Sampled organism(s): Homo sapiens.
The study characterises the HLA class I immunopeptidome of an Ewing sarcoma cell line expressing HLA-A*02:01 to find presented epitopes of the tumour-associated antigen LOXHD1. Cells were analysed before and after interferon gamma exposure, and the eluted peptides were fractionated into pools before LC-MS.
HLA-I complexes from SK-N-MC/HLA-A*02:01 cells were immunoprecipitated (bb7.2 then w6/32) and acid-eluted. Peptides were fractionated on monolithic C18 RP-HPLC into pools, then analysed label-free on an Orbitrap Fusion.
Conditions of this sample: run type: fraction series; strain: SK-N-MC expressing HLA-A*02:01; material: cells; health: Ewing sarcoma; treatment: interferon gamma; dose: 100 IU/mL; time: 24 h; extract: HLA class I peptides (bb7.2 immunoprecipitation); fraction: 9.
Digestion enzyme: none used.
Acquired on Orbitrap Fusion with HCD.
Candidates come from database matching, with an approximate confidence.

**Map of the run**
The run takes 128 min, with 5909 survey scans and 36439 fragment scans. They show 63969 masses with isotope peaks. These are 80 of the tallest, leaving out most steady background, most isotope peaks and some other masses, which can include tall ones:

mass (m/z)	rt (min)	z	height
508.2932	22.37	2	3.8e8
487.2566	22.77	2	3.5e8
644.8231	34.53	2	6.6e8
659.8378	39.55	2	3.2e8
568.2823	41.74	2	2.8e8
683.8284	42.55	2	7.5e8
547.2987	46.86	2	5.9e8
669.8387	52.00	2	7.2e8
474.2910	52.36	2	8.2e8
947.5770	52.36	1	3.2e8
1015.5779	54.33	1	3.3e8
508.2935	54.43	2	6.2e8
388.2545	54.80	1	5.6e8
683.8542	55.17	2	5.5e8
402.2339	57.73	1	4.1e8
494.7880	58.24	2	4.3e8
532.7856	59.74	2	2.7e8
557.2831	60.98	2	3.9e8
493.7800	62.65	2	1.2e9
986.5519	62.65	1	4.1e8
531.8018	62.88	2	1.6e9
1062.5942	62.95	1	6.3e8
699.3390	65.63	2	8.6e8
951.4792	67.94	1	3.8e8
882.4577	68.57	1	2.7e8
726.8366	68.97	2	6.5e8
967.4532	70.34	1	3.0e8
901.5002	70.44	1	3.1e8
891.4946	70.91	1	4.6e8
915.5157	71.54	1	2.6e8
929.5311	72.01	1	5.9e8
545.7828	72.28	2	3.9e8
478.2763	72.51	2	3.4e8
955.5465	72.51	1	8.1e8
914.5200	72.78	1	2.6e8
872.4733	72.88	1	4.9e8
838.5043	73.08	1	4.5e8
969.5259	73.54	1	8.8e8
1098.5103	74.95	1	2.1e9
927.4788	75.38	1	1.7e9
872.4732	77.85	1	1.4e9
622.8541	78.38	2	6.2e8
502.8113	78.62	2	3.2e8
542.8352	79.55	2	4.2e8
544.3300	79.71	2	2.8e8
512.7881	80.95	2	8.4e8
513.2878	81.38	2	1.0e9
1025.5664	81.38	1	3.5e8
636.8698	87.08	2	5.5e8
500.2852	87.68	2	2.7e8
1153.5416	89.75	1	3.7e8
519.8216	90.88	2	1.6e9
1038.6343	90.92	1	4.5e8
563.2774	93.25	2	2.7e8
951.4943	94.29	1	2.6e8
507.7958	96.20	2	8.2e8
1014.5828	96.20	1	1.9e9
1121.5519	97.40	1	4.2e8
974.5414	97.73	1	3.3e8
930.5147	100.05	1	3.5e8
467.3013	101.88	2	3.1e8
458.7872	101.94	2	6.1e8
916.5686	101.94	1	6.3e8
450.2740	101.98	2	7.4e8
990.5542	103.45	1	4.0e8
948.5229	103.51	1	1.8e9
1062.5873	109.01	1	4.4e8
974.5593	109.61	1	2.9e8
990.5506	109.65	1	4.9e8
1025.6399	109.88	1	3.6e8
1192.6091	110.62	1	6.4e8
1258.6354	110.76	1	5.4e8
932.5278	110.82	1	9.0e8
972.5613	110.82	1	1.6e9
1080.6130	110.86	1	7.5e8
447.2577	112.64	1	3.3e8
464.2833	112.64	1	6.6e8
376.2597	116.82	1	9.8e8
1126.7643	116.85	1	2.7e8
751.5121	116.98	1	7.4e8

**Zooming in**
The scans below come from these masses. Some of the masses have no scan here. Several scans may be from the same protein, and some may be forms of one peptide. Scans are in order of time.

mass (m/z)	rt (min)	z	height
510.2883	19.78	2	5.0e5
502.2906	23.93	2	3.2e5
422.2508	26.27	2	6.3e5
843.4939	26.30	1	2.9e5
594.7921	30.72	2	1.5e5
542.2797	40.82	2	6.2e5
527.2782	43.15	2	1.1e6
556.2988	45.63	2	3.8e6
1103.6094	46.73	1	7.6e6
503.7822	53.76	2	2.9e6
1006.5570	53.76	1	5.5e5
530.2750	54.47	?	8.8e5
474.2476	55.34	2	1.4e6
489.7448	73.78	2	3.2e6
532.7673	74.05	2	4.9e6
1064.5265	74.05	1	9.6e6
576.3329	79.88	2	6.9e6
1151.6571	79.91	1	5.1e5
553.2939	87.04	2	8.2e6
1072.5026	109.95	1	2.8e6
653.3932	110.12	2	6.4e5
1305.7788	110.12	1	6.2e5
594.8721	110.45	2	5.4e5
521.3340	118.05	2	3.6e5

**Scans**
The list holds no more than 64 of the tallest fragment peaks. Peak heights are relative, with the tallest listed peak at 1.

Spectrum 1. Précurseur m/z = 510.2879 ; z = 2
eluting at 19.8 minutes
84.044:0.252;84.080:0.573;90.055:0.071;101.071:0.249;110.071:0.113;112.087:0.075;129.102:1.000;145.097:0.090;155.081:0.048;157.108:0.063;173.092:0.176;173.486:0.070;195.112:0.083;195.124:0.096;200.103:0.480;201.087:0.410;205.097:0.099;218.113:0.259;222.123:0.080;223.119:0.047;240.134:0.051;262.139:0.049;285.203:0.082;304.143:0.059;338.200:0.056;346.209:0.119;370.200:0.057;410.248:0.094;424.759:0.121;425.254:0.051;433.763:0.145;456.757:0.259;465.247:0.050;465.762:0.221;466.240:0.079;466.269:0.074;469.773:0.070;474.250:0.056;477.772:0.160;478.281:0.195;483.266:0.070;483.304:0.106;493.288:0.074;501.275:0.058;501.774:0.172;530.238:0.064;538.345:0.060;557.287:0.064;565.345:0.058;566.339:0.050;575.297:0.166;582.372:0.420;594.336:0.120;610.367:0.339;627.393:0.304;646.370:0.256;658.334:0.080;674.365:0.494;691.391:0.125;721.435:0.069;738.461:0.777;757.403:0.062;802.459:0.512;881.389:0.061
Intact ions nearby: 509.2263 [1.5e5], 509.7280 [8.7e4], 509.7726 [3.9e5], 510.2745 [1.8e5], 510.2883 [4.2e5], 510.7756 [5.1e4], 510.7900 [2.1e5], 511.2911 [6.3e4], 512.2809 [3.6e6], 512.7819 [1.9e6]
Peak labels:
- y1, 90.055
- y2, 218.113
- y3, 346.209
- b2, 304.143
- b4, 474.250
- b5, 575.297
- b6, 674.365
- b7, 802.459
- b8++, 465.762
- y2-H2O, 200.103
- y2-NH3, 201.087
- b4-CH4SO, 410.248
- b5-H2O, 557.287
- b6-CH4SO, 610.367
- b7-CH4SO, 738.461
- b8-H2O++, 456.757
- a6, 646.370
- parent-NH3++, 501.774
- immonium Q-NH3, 84.044
- immonium K-NH3, 84.080
- immonium Q, 101.071
- immonium R-NH3, 112.087
Suggested sequence: RM[+15.9949]VATVKQA [near certain]
From: Protein-lysine N-trimethyltransferase SMYD5 (SMYD5, Q6GMV2)

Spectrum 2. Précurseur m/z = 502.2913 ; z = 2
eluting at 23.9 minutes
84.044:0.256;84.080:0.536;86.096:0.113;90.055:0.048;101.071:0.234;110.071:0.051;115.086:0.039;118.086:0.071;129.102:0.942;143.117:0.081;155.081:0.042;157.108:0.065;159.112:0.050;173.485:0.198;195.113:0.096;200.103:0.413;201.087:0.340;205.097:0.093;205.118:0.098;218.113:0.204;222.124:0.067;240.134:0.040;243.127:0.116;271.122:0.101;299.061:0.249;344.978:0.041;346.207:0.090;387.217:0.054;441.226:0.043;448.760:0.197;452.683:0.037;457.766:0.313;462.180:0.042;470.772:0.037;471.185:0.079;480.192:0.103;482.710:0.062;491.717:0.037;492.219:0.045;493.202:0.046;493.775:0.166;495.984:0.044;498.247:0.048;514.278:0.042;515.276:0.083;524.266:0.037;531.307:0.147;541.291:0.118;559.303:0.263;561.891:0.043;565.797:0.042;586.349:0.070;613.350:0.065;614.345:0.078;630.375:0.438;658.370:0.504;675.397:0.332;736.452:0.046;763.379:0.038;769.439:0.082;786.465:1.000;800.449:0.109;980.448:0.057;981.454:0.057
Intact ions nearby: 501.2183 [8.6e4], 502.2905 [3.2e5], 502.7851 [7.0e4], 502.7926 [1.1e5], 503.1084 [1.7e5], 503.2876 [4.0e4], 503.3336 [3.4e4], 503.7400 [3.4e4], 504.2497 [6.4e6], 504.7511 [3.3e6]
Against scan 1, this peptide measures about 15.99 Da lighter. Recurring here: that scan's y1, y2 and y3. Shifted by that mass, divided by the ion's charge: scan 1's b5 to 559.303, b6 to 658.370, b7 to 786.465, b8++ to 457.766.
Peak labels:
- y1, 90.055
- y2, 218.113
- y3, 346.207
- b3, 387.217
- b5, 559.303
- b6, 658.370
- b7, 786.465
- b8++, 457.766
- y2-H2O, 200.103
- y2-NH3, 201.087
- b2-NH3, 271.122
- b4-NH3, 441.226
- b5-H2O, 541.291
- b7-NH3, 769.439
- b8-H2O++, 448.760
- a5, 531.307
- a6, 630.375
- parent-NH3++, 493.775
- immonium Q-NH3, 84.044
- immonium K-NH3, 84.080
- immonium Q, 101.071
Suggested sequence: RMVATVKQA [near certain]
From: Protein-lysine N-trimethyltransferase SMYD5 (SMYD5, Q6GMV2)

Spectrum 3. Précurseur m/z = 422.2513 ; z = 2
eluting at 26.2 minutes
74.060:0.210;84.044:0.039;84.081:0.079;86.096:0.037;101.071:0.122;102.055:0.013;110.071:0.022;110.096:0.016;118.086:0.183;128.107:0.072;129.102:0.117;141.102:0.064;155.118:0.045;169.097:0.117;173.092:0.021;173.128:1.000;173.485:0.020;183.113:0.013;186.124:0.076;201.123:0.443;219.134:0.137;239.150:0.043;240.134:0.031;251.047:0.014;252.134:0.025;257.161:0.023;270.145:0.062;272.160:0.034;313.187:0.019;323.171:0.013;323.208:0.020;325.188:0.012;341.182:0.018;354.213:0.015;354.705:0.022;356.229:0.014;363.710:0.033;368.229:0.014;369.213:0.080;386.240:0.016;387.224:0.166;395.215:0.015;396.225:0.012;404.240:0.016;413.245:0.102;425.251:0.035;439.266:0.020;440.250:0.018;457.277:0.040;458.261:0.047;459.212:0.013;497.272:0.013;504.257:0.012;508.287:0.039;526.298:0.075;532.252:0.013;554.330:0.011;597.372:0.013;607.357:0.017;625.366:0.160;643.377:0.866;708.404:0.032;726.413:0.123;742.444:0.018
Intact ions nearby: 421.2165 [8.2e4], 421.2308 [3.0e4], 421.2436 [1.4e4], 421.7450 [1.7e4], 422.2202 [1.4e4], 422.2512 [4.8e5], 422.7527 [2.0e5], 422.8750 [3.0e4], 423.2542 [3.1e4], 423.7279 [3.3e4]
Peak labels:
- y1, 118.086
- y2, 219.134
- y4, 387.224
- y5, 458.261
- y7, 643.377
- y8, 742.444
- b2, 201.123
- b4, 386.240
- b5, 457.277
- b6, 554.330
- b7, 625.366
- b7++, 313.187
- b8, 726.413
- b8++, 363.710
- y3-H2O, 272.160
- b2-H2O, 183.113
- b3-H2O, 240.134
- b4-H2O, 368.229
- b4-NH3, 369.213
- b5-H2O, 439.266
- b5-NH3, 440.250
- b7-H2O, 607.357
- b8-H2O, 708.404
- b8-H2O++, 354.705
- a1, 74.060
- a2, 173.128
- a7, 597.372
- parent-H2O++, 413.245
- int AP-CO, 141.102
- int AP, 169.097
- int AT, 173.092
- int GK, 186.124
- int PAT-H2O, 252.134
- int GKA, 257.161
- int PAT, 270.145
- int APAT, 341.182
- int GKAP, 354.213
- int VGKA, 356.229
- immonium K-NH3, 84.081
Suggested sequence: TVGKAPATV [near certain]
From: Protein capicua homolog (CIC, Q96RK0)

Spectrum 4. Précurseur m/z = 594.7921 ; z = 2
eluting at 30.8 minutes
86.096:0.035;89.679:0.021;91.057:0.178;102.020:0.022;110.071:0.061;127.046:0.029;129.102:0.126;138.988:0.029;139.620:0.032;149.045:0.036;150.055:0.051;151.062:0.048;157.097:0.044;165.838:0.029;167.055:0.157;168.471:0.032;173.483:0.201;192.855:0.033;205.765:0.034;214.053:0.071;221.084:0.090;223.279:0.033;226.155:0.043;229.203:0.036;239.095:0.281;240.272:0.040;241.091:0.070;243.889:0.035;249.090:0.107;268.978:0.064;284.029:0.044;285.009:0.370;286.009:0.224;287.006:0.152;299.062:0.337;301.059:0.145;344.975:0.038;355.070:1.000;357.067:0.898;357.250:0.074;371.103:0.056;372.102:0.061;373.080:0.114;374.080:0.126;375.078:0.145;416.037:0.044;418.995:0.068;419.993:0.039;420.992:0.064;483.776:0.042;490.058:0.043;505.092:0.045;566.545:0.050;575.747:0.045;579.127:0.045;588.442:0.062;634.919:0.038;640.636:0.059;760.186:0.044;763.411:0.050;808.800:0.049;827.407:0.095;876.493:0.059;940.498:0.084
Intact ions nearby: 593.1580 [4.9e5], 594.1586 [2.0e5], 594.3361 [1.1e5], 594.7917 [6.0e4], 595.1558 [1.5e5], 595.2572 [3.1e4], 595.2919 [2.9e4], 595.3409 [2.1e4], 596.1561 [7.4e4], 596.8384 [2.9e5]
Peak labels: none made
Suggested sequence: no reliable match

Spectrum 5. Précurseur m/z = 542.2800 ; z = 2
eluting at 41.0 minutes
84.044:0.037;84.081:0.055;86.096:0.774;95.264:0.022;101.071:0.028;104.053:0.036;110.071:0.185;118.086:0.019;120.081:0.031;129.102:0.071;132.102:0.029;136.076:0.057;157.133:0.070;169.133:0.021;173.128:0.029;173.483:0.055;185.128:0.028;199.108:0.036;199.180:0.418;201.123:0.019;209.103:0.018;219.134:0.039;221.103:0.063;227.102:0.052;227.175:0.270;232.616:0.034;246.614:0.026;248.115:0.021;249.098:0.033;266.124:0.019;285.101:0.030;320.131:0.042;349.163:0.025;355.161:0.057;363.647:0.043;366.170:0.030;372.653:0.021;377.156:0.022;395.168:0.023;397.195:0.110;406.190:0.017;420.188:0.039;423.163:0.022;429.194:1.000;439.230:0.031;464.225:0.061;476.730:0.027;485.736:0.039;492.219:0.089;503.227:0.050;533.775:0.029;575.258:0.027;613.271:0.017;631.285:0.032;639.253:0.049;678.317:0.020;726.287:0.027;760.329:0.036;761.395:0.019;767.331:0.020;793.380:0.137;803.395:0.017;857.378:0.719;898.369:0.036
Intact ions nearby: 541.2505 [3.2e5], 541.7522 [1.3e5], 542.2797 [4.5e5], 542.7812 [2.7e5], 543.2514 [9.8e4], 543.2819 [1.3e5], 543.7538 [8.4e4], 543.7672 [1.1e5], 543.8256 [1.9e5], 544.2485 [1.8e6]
Peak labels:
- y1, 132.102
- y2, 219.134
- y3, 366.170
- y4, 503.227
- y5, 631.285
- y6, 760.329
- y7, 857.378
- y7++, 429.194
- y8++, 485.736
- b2, 227.175
- b8++, 476.730
- y2-H2O, 201.123
- y4-CH4SO, 439.230
- y5-H2O, 613.271
- y7-CH4SO, 793.380
- y7-CH4SO++, 397.195
- y7-H2O++, 420.188
- a2, 199.180
- int PE-CO, 199.108
- int PE, 227.102
- int QH, 266.124
- int HM[+15.9949], 285.101
- int PEQ, 355.161
- int EQH-H2O, 377.156
- int EQH, 395.168
- int PEQH, 492.219
- int PEQHM[+15.9949], 639.253
- int PEQHM[+15.9949]S, 726.287
- immonium E-H2O, 84.044
- immonium L/I, 86.096
- immonium Q, 101.071
- immonium M, 104.053
- immonium H, 110.071
Suggested sequence: ILPEQHM[+15.9949]SL [near certain]
From: Ankyrin repeat and KH domain-containing protein 1 (ANKHD1, Q8IWZ3)

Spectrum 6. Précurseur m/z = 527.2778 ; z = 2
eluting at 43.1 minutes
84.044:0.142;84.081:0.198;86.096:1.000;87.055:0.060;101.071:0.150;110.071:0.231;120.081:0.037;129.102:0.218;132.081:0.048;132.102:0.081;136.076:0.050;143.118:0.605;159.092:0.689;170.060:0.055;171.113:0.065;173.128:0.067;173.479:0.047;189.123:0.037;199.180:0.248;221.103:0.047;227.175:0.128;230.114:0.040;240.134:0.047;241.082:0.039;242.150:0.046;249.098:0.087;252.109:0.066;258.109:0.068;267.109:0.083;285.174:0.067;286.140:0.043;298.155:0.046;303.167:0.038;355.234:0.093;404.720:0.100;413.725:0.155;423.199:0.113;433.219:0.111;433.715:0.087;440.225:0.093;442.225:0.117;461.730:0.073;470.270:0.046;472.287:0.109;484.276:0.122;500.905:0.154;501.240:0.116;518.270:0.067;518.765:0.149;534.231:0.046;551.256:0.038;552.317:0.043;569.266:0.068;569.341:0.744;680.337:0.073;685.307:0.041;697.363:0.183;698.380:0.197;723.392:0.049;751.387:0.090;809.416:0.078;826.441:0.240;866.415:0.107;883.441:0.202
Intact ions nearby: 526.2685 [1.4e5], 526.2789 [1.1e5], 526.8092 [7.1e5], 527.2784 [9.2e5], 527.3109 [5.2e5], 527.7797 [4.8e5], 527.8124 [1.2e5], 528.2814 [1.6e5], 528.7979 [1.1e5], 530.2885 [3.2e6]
Peak labels:
- y1, 132.102
- y2, 189.123
- y3, 303.167
- y4, 440.225
- y5, 569.266
- y6, 697.363
- y7, 883.441
- y7++, 442.225
- b2, 171.113
- b6, 751.387
- b7++, 433.219
- b8++, 461.730
- y3-NH3, 286.140
- y4-NH3, 423.199
- y5-H2O, 551.256
- y6-NH3, 680.337
- y7-NH3, 866.415
- y7-NH3++, 433.715
- a2, 143.118
- a6, 723.392
- parent-H2O++, 518.270
- parent-NH3++, 518.765
- int EH-H2O, 249.098
- int HN, 252.109
- int EH, 267.109
- immonium E-H2O, 84.044
- immonium K-NH3, 84.081
- immonium L/I, 86.096
- immonium N, 87.055
- immonium H, 110.071
- immonium W, 159.092
Suggested sequence: GLWKEHNGL [near certain]
From: E3 ubiquitin-protein ligase RNF216 (RNF216, Q9NWF9)
Further peaks fit a co-eluting peptide: LLQEPPRTV/2 at m/z 526.81, with b2 227.175, b3 355.234, y4 472.287, b4 484.276, y5 569.341, y6 698.380, y7 826.441

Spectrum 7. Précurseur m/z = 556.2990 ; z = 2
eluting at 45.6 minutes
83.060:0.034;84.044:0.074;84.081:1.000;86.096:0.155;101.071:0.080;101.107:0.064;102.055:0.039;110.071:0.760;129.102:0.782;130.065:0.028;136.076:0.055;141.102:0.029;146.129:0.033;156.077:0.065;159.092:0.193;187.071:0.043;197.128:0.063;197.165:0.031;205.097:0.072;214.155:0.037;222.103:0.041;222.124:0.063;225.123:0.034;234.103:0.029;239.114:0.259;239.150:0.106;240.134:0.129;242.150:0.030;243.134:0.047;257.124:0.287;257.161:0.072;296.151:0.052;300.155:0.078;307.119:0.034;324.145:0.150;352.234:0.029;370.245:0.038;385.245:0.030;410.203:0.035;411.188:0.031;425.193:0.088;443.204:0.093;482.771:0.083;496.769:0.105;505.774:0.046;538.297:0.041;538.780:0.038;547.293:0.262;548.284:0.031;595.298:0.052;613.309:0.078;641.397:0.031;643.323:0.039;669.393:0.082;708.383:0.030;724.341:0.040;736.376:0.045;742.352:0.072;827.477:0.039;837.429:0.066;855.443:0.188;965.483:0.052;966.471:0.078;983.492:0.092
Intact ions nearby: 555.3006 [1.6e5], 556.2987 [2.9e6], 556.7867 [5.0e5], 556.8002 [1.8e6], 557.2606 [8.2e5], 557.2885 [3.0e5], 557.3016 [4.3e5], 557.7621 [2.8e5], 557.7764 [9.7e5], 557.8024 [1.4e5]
Peak labels:
- y2, 257.124
- y3, 443.204
- y5, 613.309
- y6, 742.352
- y7, 855.443
- y8, 983.492
- b2, 257.161
- b3, 370.245
- b6, 669.393
- b8++, 496.769
- y1-H2O, 102.055
- y2-H2O, 239.114
- y3-H2O, 425.193
- y5-H2O, 595.298
- y6-H2O, 724.341
- y7-H2O, 837.429
- y8-H2O, 965.483
- y8-NH3, 966.471
- b2-H2O, 239.150
- b2-NH3, 240.134
- b3-H2O, 352.234
- b5-H2O, 538.297
- a1, 101.107
- a6, 641.397
- parent-H2O++, 547.293
- int EG, 187.071
- int QL-CO, 214.155
- int LE-H2O, 225.123
- int QL, 242.150
- int LE, 243.134
- int WH-CO, 296.151
- int LEG, 300.155
- int WH, 324.145
- immonium E-H2O, 84.044
- immonium K-NH3, 84.081
- immonium L/I, 86.096
- immonium Q, 101.071
- immonium H, 110.071
- immonium W, 159.092
Suggested sequence: KQLEGIWHT [near certain]
From: Desumoylating isopeptidase 1 (DESI1, Q6ICB0)

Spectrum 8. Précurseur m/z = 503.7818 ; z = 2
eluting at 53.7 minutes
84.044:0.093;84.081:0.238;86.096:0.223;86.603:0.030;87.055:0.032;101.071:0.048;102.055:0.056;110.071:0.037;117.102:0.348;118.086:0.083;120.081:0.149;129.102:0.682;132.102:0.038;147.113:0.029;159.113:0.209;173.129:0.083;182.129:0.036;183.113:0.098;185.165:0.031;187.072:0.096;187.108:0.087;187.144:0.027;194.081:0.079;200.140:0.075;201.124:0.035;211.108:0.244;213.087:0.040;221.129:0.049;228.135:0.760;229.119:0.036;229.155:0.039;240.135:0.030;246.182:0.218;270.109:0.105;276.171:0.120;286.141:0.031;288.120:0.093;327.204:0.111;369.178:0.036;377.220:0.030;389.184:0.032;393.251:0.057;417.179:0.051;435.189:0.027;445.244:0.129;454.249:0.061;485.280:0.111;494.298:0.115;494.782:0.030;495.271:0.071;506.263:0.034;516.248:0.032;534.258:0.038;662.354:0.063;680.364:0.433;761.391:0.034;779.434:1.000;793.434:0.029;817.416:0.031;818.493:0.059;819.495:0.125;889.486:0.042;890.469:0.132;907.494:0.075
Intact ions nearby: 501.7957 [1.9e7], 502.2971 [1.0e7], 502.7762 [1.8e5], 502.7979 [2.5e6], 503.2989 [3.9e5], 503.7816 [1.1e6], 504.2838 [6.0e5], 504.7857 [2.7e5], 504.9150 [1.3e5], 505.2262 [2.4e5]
Peak labels:
- y1, 118.086
- y2, 246.182
- y3, 393.251
- y4, 494.298
- y6, 680.364
- y7, 779.434
- y8, 907.494
- y8++, 454.249
- b2, 228.135
- b3, 327.204
- b7, 761.391
- b8, 889.486
- b8++, 445.244
- y2-NH3, 229.155
- y6-H2O, 662.354
- y8-NH3, 890.469
- b2-NH3, 211.108
- a2, 200.140
- parent-H2O++, 494.782
- parent-NH3++, 495.271
- int GE, 187.072
- int GET-H2O, 270.109
- int FK, 276.171
- int VGE, 286.141
- int GET, 288.120
- int TFK, 377.220
- int GETF, 435.189
- int ETFK, 506.263
- immonium E-H2O, 84.044
- immonium K-NH3, 84.081
- immonium Q, 101.071
- immonium E, 102.055
- immonium F, 120.081
Suggested sequence: VQVGETFKV [near certain]
From: Mothers against decapentaplegic homolog 4 (SMAD4, Q13485)

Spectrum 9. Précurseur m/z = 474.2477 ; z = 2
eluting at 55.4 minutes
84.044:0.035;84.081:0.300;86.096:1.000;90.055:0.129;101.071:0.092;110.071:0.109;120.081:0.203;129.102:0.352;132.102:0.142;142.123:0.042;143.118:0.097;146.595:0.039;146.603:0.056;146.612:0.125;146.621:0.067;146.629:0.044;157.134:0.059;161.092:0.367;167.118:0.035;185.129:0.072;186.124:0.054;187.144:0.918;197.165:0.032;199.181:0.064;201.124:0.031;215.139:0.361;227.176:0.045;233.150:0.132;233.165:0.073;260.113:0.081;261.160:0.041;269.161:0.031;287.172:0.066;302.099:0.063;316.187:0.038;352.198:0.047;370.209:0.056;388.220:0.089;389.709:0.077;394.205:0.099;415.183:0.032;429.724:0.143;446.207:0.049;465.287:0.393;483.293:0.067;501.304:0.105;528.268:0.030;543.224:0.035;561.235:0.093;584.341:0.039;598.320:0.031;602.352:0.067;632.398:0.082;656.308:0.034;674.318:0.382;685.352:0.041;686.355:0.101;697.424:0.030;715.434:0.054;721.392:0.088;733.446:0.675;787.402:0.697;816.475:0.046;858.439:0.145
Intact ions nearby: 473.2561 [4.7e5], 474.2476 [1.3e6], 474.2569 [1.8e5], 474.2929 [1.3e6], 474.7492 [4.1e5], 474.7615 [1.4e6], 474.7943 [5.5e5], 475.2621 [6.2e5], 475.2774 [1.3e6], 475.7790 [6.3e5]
Peak labels:
- y1, 90.055
- y2, 161.092
- b4, 446.207
- b5, 561.235
- b6, 674.318
- b7, 787.402
- b7++, 394.205
- b8, 858.439
- b8++, 429.724
- b5-H2O, 543.224
- b6-H2O, 656.308
- int ADD, 302.099
- int ADDL, 415.183
- immonium K-NH3, 84.081
- immonium L/I, 86.096
Suggested sequence: KMADDLLAA [near certain]
From: Speckle-type POZ protein (SPOP, O43791)

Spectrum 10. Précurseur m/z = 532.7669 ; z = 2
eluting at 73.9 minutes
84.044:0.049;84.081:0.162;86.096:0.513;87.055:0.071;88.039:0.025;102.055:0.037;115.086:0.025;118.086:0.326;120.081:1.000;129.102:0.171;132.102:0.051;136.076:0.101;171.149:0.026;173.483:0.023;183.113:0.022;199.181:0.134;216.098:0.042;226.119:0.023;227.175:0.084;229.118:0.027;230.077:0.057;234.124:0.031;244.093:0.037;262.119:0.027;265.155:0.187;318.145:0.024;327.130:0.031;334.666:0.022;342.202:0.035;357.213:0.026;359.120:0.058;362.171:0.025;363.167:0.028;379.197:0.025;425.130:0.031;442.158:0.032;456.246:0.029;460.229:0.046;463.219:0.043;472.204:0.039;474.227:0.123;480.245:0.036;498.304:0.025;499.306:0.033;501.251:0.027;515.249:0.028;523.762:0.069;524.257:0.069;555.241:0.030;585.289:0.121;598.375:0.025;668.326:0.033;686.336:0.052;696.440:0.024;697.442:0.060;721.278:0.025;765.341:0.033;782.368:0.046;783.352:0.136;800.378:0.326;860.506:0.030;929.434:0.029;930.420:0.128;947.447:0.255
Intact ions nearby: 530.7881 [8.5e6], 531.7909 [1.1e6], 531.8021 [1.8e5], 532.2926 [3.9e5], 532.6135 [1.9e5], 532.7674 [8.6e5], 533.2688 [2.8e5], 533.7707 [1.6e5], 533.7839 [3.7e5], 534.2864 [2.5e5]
Peak labels:
- y1, 118.086
- y2, 265.155
- y3, 379.197
- y4, 480.245
- b2, 227.175
- b3, 342.202
- b4, 456.246
- b5, 585.289
- b6, 686.336
- b7, 800.378
- b8, 947.447
- y3-NH3, 362.171
- y4-NH3, 463.219
- b6-H2O, 668.326
- b7-H2O, 782.368
- b7-NH3, 783.352
- b8-H2O, 929.434
- b8-NH3, 930.420
- a2, 199.181
- parent-H2O++, 523.762
- parent-NH3++, 524.257
- int TN, 216.098
- int LD, 229.118
- int DN, 230.077
- int NF-CO, 234.124
- int NE, 244.093
- int NF, 262.119
- int DNE, 359.120
- int TNF, 363.167
- int LDNE, 472.204
- immonium E-H2O, 84.044
- immonium L/I, 86.096
- immonium N, 87.055
- immonium D, 88.039
- immonium E, 102.055
- immonium F, 120.081
Suggested sequence: ILDNETNFV [near certain]
From: Putative lipid scramblase CLPTM1 (CLPTM1, O96005)

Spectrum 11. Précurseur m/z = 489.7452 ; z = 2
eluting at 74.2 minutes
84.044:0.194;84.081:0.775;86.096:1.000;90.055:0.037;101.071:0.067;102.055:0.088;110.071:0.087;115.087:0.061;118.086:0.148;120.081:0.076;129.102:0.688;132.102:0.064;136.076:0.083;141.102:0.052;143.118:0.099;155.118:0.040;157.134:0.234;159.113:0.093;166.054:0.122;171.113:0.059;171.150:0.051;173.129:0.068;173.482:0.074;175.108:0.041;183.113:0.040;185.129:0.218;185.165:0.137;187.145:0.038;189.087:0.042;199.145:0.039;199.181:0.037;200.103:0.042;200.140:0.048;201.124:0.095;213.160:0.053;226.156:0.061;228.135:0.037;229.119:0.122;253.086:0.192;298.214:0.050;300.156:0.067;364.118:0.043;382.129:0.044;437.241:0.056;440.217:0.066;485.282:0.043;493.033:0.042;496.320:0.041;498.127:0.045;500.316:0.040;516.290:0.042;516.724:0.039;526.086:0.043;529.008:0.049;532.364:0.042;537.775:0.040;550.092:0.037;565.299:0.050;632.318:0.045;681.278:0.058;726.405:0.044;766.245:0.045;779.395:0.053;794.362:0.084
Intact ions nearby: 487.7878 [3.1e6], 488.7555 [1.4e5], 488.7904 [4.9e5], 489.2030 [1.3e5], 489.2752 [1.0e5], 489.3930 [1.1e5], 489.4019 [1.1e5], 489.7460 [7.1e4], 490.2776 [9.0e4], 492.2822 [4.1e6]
Peak labels:
- y1, 166.054
- y2, 253.086
- y3, 382.129
- y6, 681.278
- y7, 794.362
- b2, 185.129
- b3, 298.214
- b7, 726.405
- y2-CH4SO, 189.087
- y3-H2O, 364.118
- a2, 157.134
- int IAD, 300.156
- immonium E-H2O, 84.044
- immonium L/I, 86.096
- immonium E, 102.055
Suggested sequence: ALIADLESM[+15.9949] [near certain]
From: Dysbindin (DTNBP1, Q96EV8)

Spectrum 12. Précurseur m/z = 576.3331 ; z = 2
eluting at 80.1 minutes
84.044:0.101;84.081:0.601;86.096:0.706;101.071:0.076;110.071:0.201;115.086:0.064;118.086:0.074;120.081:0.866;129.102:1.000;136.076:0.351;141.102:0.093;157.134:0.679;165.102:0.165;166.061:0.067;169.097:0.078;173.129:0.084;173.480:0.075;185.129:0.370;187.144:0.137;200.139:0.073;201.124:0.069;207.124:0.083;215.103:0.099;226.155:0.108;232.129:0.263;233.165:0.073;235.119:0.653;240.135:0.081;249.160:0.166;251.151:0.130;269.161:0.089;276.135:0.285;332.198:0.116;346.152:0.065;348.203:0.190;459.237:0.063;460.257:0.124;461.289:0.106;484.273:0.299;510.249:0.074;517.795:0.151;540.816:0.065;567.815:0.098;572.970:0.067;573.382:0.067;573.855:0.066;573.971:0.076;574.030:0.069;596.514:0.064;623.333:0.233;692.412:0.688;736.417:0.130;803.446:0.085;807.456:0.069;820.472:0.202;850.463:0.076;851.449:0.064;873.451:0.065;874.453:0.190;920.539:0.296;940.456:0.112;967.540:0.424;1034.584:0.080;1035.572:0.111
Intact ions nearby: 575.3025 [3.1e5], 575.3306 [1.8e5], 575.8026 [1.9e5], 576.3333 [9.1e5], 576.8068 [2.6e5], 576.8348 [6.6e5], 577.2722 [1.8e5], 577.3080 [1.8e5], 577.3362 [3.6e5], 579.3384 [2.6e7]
Peak labels:
- y1, 118.086
- y2, 232.129
- y6, 692.412
- y7, 820.472
- y8, 967.540
- y8++, 484.273
- y9++, 540.816
- b2, 185.129
- b3, 332.198
- b4, 460.257
- b7, 807.456
- b8, 920.539
- b9, 1034.584
- b9++, 517.795
- y2-NH3, 215.103
- y7-NH3, 803.446
- a2, 157.134
- parent-NH3++, 567.815
- int PH-CO, 207.124
- int PH, 235.119
- int HL, 251.151
- int FQ, 276.135
- int PHL, 348.203
- int PHLI, 461.289
- int FQPH, 510.249
- immonium Q-NH3, 84.044
- immonium L/I, 86.096
- immonium Q, 101.071
- immonium H, 110.071
- immonium F, 120.081
Suggested sequence: ALFQPHLINV [near certain]
From: Actin-related protein 2 (ACTR2, P61160)

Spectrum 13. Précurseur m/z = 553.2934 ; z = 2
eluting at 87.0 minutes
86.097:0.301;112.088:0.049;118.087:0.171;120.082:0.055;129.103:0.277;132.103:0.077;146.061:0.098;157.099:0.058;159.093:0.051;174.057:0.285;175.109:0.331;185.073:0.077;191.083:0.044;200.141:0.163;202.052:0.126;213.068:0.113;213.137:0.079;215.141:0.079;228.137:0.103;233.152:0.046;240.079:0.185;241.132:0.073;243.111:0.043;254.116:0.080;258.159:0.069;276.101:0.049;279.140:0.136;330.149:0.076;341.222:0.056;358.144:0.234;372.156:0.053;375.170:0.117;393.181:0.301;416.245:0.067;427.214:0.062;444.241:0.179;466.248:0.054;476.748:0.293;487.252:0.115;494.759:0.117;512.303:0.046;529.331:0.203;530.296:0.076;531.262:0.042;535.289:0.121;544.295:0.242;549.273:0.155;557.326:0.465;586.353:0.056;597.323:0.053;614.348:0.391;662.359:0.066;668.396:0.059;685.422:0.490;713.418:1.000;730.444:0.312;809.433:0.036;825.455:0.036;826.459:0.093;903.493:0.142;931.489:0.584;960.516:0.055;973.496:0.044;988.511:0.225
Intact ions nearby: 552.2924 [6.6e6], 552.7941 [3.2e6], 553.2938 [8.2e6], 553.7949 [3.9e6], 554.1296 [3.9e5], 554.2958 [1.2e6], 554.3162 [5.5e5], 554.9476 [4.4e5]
Peak labels: none made
Suggested sequence: no reliable match

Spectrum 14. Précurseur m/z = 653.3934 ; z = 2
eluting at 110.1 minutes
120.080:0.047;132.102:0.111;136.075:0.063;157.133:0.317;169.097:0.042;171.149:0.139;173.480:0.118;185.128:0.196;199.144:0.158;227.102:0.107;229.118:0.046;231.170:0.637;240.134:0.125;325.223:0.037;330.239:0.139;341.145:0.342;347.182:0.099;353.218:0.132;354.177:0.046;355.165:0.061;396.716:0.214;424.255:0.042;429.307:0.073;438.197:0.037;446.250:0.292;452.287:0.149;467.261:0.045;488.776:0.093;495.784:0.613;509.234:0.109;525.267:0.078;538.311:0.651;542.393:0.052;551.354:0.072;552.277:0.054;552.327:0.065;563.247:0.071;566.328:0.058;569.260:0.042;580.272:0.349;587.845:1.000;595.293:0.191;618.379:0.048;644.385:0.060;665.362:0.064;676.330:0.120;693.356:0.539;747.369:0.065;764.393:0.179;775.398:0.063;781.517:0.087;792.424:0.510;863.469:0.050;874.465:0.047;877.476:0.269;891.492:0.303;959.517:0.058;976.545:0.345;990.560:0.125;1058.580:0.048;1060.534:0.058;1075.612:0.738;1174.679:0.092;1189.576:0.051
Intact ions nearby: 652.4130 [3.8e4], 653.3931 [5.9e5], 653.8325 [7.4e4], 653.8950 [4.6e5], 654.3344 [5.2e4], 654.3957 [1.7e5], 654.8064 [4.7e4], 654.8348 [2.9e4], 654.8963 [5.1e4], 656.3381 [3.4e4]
Peak labels:
- y1, 132.102
- y2, 231.170
- y3, 330.239
- y4, 429.307
- y5, 542.393
- y8, 781.517
- b2, 185.128
- b5, 525.267
- b7, 693.356
- b8, 764.393
- b9, 877.476
- b10, 976.545
- b11, 1075.612
- b12, 1174.679
- b7-NH3, 676.330
- b8-NH3, 747.369
- b10-NH3, 959.517
- b11-NH3, 1058.580
- a2, 157.133
- a7, 665.362
- parent-H2O++, 644.385
- int PAA, 240.134
- int PEN, 341.145
- int PAAL, 353.218
- int NPAA, 354.177
- int PENP, 438.197
- int PAALV, 452.287
- int PENPA, 509.234
- int PAALVV, 551.354
- int PENPAA, 580.272
Suggested sequence: ALPENPAALVVVL [near certain]
From: C-type mannose receptor 2 (MRC2, Q9UBG0)

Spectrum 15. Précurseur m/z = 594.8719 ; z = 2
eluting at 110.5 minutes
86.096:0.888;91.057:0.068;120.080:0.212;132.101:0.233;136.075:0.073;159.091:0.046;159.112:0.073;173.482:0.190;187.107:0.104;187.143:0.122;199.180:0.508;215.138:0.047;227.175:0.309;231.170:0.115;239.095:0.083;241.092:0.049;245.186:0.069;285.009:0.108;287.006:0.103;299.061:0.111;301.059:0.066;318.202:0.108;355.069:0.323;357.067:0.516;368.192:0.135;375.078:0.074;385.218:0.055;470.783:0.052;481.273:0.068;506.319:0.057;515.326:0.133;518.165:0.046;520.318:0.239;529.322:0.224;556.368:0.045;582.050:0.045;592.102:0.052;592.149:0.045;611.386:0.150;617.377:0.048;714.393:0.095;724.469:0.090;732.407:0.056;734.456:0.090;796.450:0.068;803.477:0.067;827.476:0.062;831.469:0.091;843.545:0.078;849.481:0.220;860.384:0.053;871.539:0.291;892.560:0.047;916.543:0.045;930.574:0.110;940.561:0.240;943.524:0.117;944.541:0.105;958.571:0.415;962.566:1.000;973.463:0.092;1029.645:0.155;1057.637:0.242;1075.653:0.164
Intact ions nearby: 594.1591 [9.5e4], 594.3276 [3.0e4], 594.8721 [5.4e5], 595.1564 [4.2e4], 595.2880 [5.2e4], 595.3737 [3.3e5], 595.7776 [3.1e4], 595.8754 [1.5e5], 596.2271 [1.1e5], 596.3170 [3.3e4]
Peak labels:
- y1, 132.101
- y2, 231.170
- y3, 318.202
- y6, 734.456
- y7, 849.481
- y8, 962.566
- y9, 1075.653
- b2, 227.175
- b5, 611.386
- b6, 724.469
- b7, 871.539
- b8, 958.571
- b9, 1057.637
- b9++, 529.322
- y7-H2O, 831.469
- b8-H2O, 940.561
- b8-H2O++, 470.783
- b9-H2O++, 520.318
- a2, 199.180
- a7, 843.545
- a8, 930.574
- a9, 1029.645
- int SV-CO, 159.112
- int SV, 187.107
- int LDR, 385.218
- immonium L/I, 86.096
- immonium F, 120.080
Suggested sequence: ILLDRLFSVL [near certain]
From: Zinc finger protein basonuclin-1 (BNC1, Q01954) (or a close relative)

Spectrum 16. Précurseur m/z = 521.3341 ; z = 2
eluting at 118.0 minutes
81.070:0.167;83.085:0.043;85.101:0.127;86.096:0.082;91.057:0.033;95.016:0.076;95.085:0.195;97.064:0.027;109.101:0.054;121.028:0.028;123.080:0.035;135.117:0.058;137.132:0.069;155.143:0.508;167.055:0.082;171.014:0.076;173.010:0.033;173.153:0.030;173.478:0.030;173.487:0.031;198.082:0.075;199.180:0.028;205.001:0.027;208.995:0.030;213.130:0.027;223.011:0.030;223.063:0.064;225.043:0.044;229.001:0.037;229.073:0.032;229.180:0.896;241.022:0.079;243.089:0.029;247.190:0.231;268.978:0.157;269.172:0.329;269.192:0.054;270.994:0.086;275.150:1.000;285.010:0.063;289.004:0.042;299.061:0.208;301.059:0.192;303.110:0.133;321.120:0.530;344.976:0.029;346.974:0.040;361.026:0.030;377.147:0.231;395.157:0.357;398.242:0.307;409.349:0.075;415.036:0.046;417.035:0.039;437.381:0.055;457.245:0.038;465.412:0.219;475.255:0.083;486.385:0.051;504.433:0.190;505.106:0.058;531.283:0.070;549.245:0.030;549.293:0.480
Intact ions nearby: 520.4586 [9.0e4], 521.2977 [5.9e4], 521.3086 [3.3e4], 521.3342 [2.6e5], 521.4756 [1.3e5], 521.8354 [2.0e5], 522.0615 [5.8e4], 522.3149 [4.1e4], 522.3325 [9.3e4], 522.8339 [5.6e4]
Peak labels: none made
Suggested sequence: not identified

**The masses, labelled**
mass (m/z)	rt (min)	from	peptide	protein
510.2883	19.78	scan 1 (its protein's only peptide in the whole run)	RM[+15.9949]VATVKQA	SMYD5 (rests on one peptide)
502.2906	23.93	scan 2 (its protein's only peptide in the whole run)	RMVATVKQA	SMYD5 (rests on one peptide)
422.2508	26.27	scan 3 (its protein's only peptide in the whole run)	TVGKAPATV	CIC (rests on one peptide)
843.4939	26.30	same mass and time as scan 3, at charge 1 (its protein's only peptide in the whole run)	TVGKAPATV	CIC (rests on one peptide)
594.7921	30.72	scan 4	unassigned	-
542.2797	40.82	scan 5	ILPEQHM[+15.9949]SL	ANKHD1
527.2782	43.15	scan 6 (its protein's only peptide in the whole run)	GLWKEHNGL	RNF216 (rests on one peptide)
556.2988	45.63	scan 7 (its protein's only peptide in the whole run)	KQLEGIWHT	DESI1 (rests on one peptide)
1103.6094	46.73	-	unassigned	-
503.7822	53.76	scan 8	VQVGETFKV	SMAD4
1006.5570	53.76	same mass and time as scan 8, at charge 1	VQVGETFKV	SMAD4
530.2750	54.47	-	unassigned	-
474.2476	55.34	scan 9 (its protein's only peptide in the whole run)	KMADDLLAA	SPOP (rests on one peptide)
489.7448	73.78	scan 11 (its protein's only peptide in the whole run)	ALIADLESM[+15.9949]	DTNBP1 (rests on one peptide)
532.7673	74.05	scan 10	ILDNETNFV	CLPTM1
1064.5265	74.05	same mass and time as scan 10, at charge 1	ILDNETNFV	CLPTM1
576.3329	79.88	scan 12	ALFQPHLINV	ACTR2
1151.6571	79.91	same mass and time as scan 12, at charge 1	ALFQPHLINV	ACTR2
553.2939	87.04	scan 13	unassigned	-
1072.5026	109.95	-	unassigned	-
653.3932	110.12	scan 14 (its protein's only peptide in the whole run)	ALPENPAALVVVL	MRC2 (rests on one peptide)
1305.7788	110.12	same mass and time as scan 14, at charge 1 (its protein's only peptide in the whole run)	ALPENPAALVVVL	MRC2 (rests on one peptide)
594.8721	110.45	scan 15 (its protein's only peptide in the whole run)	ILLDRLFSVL	BNC1 (or a close relative) (rests on one peptide)
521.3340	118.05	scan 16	unassigned	-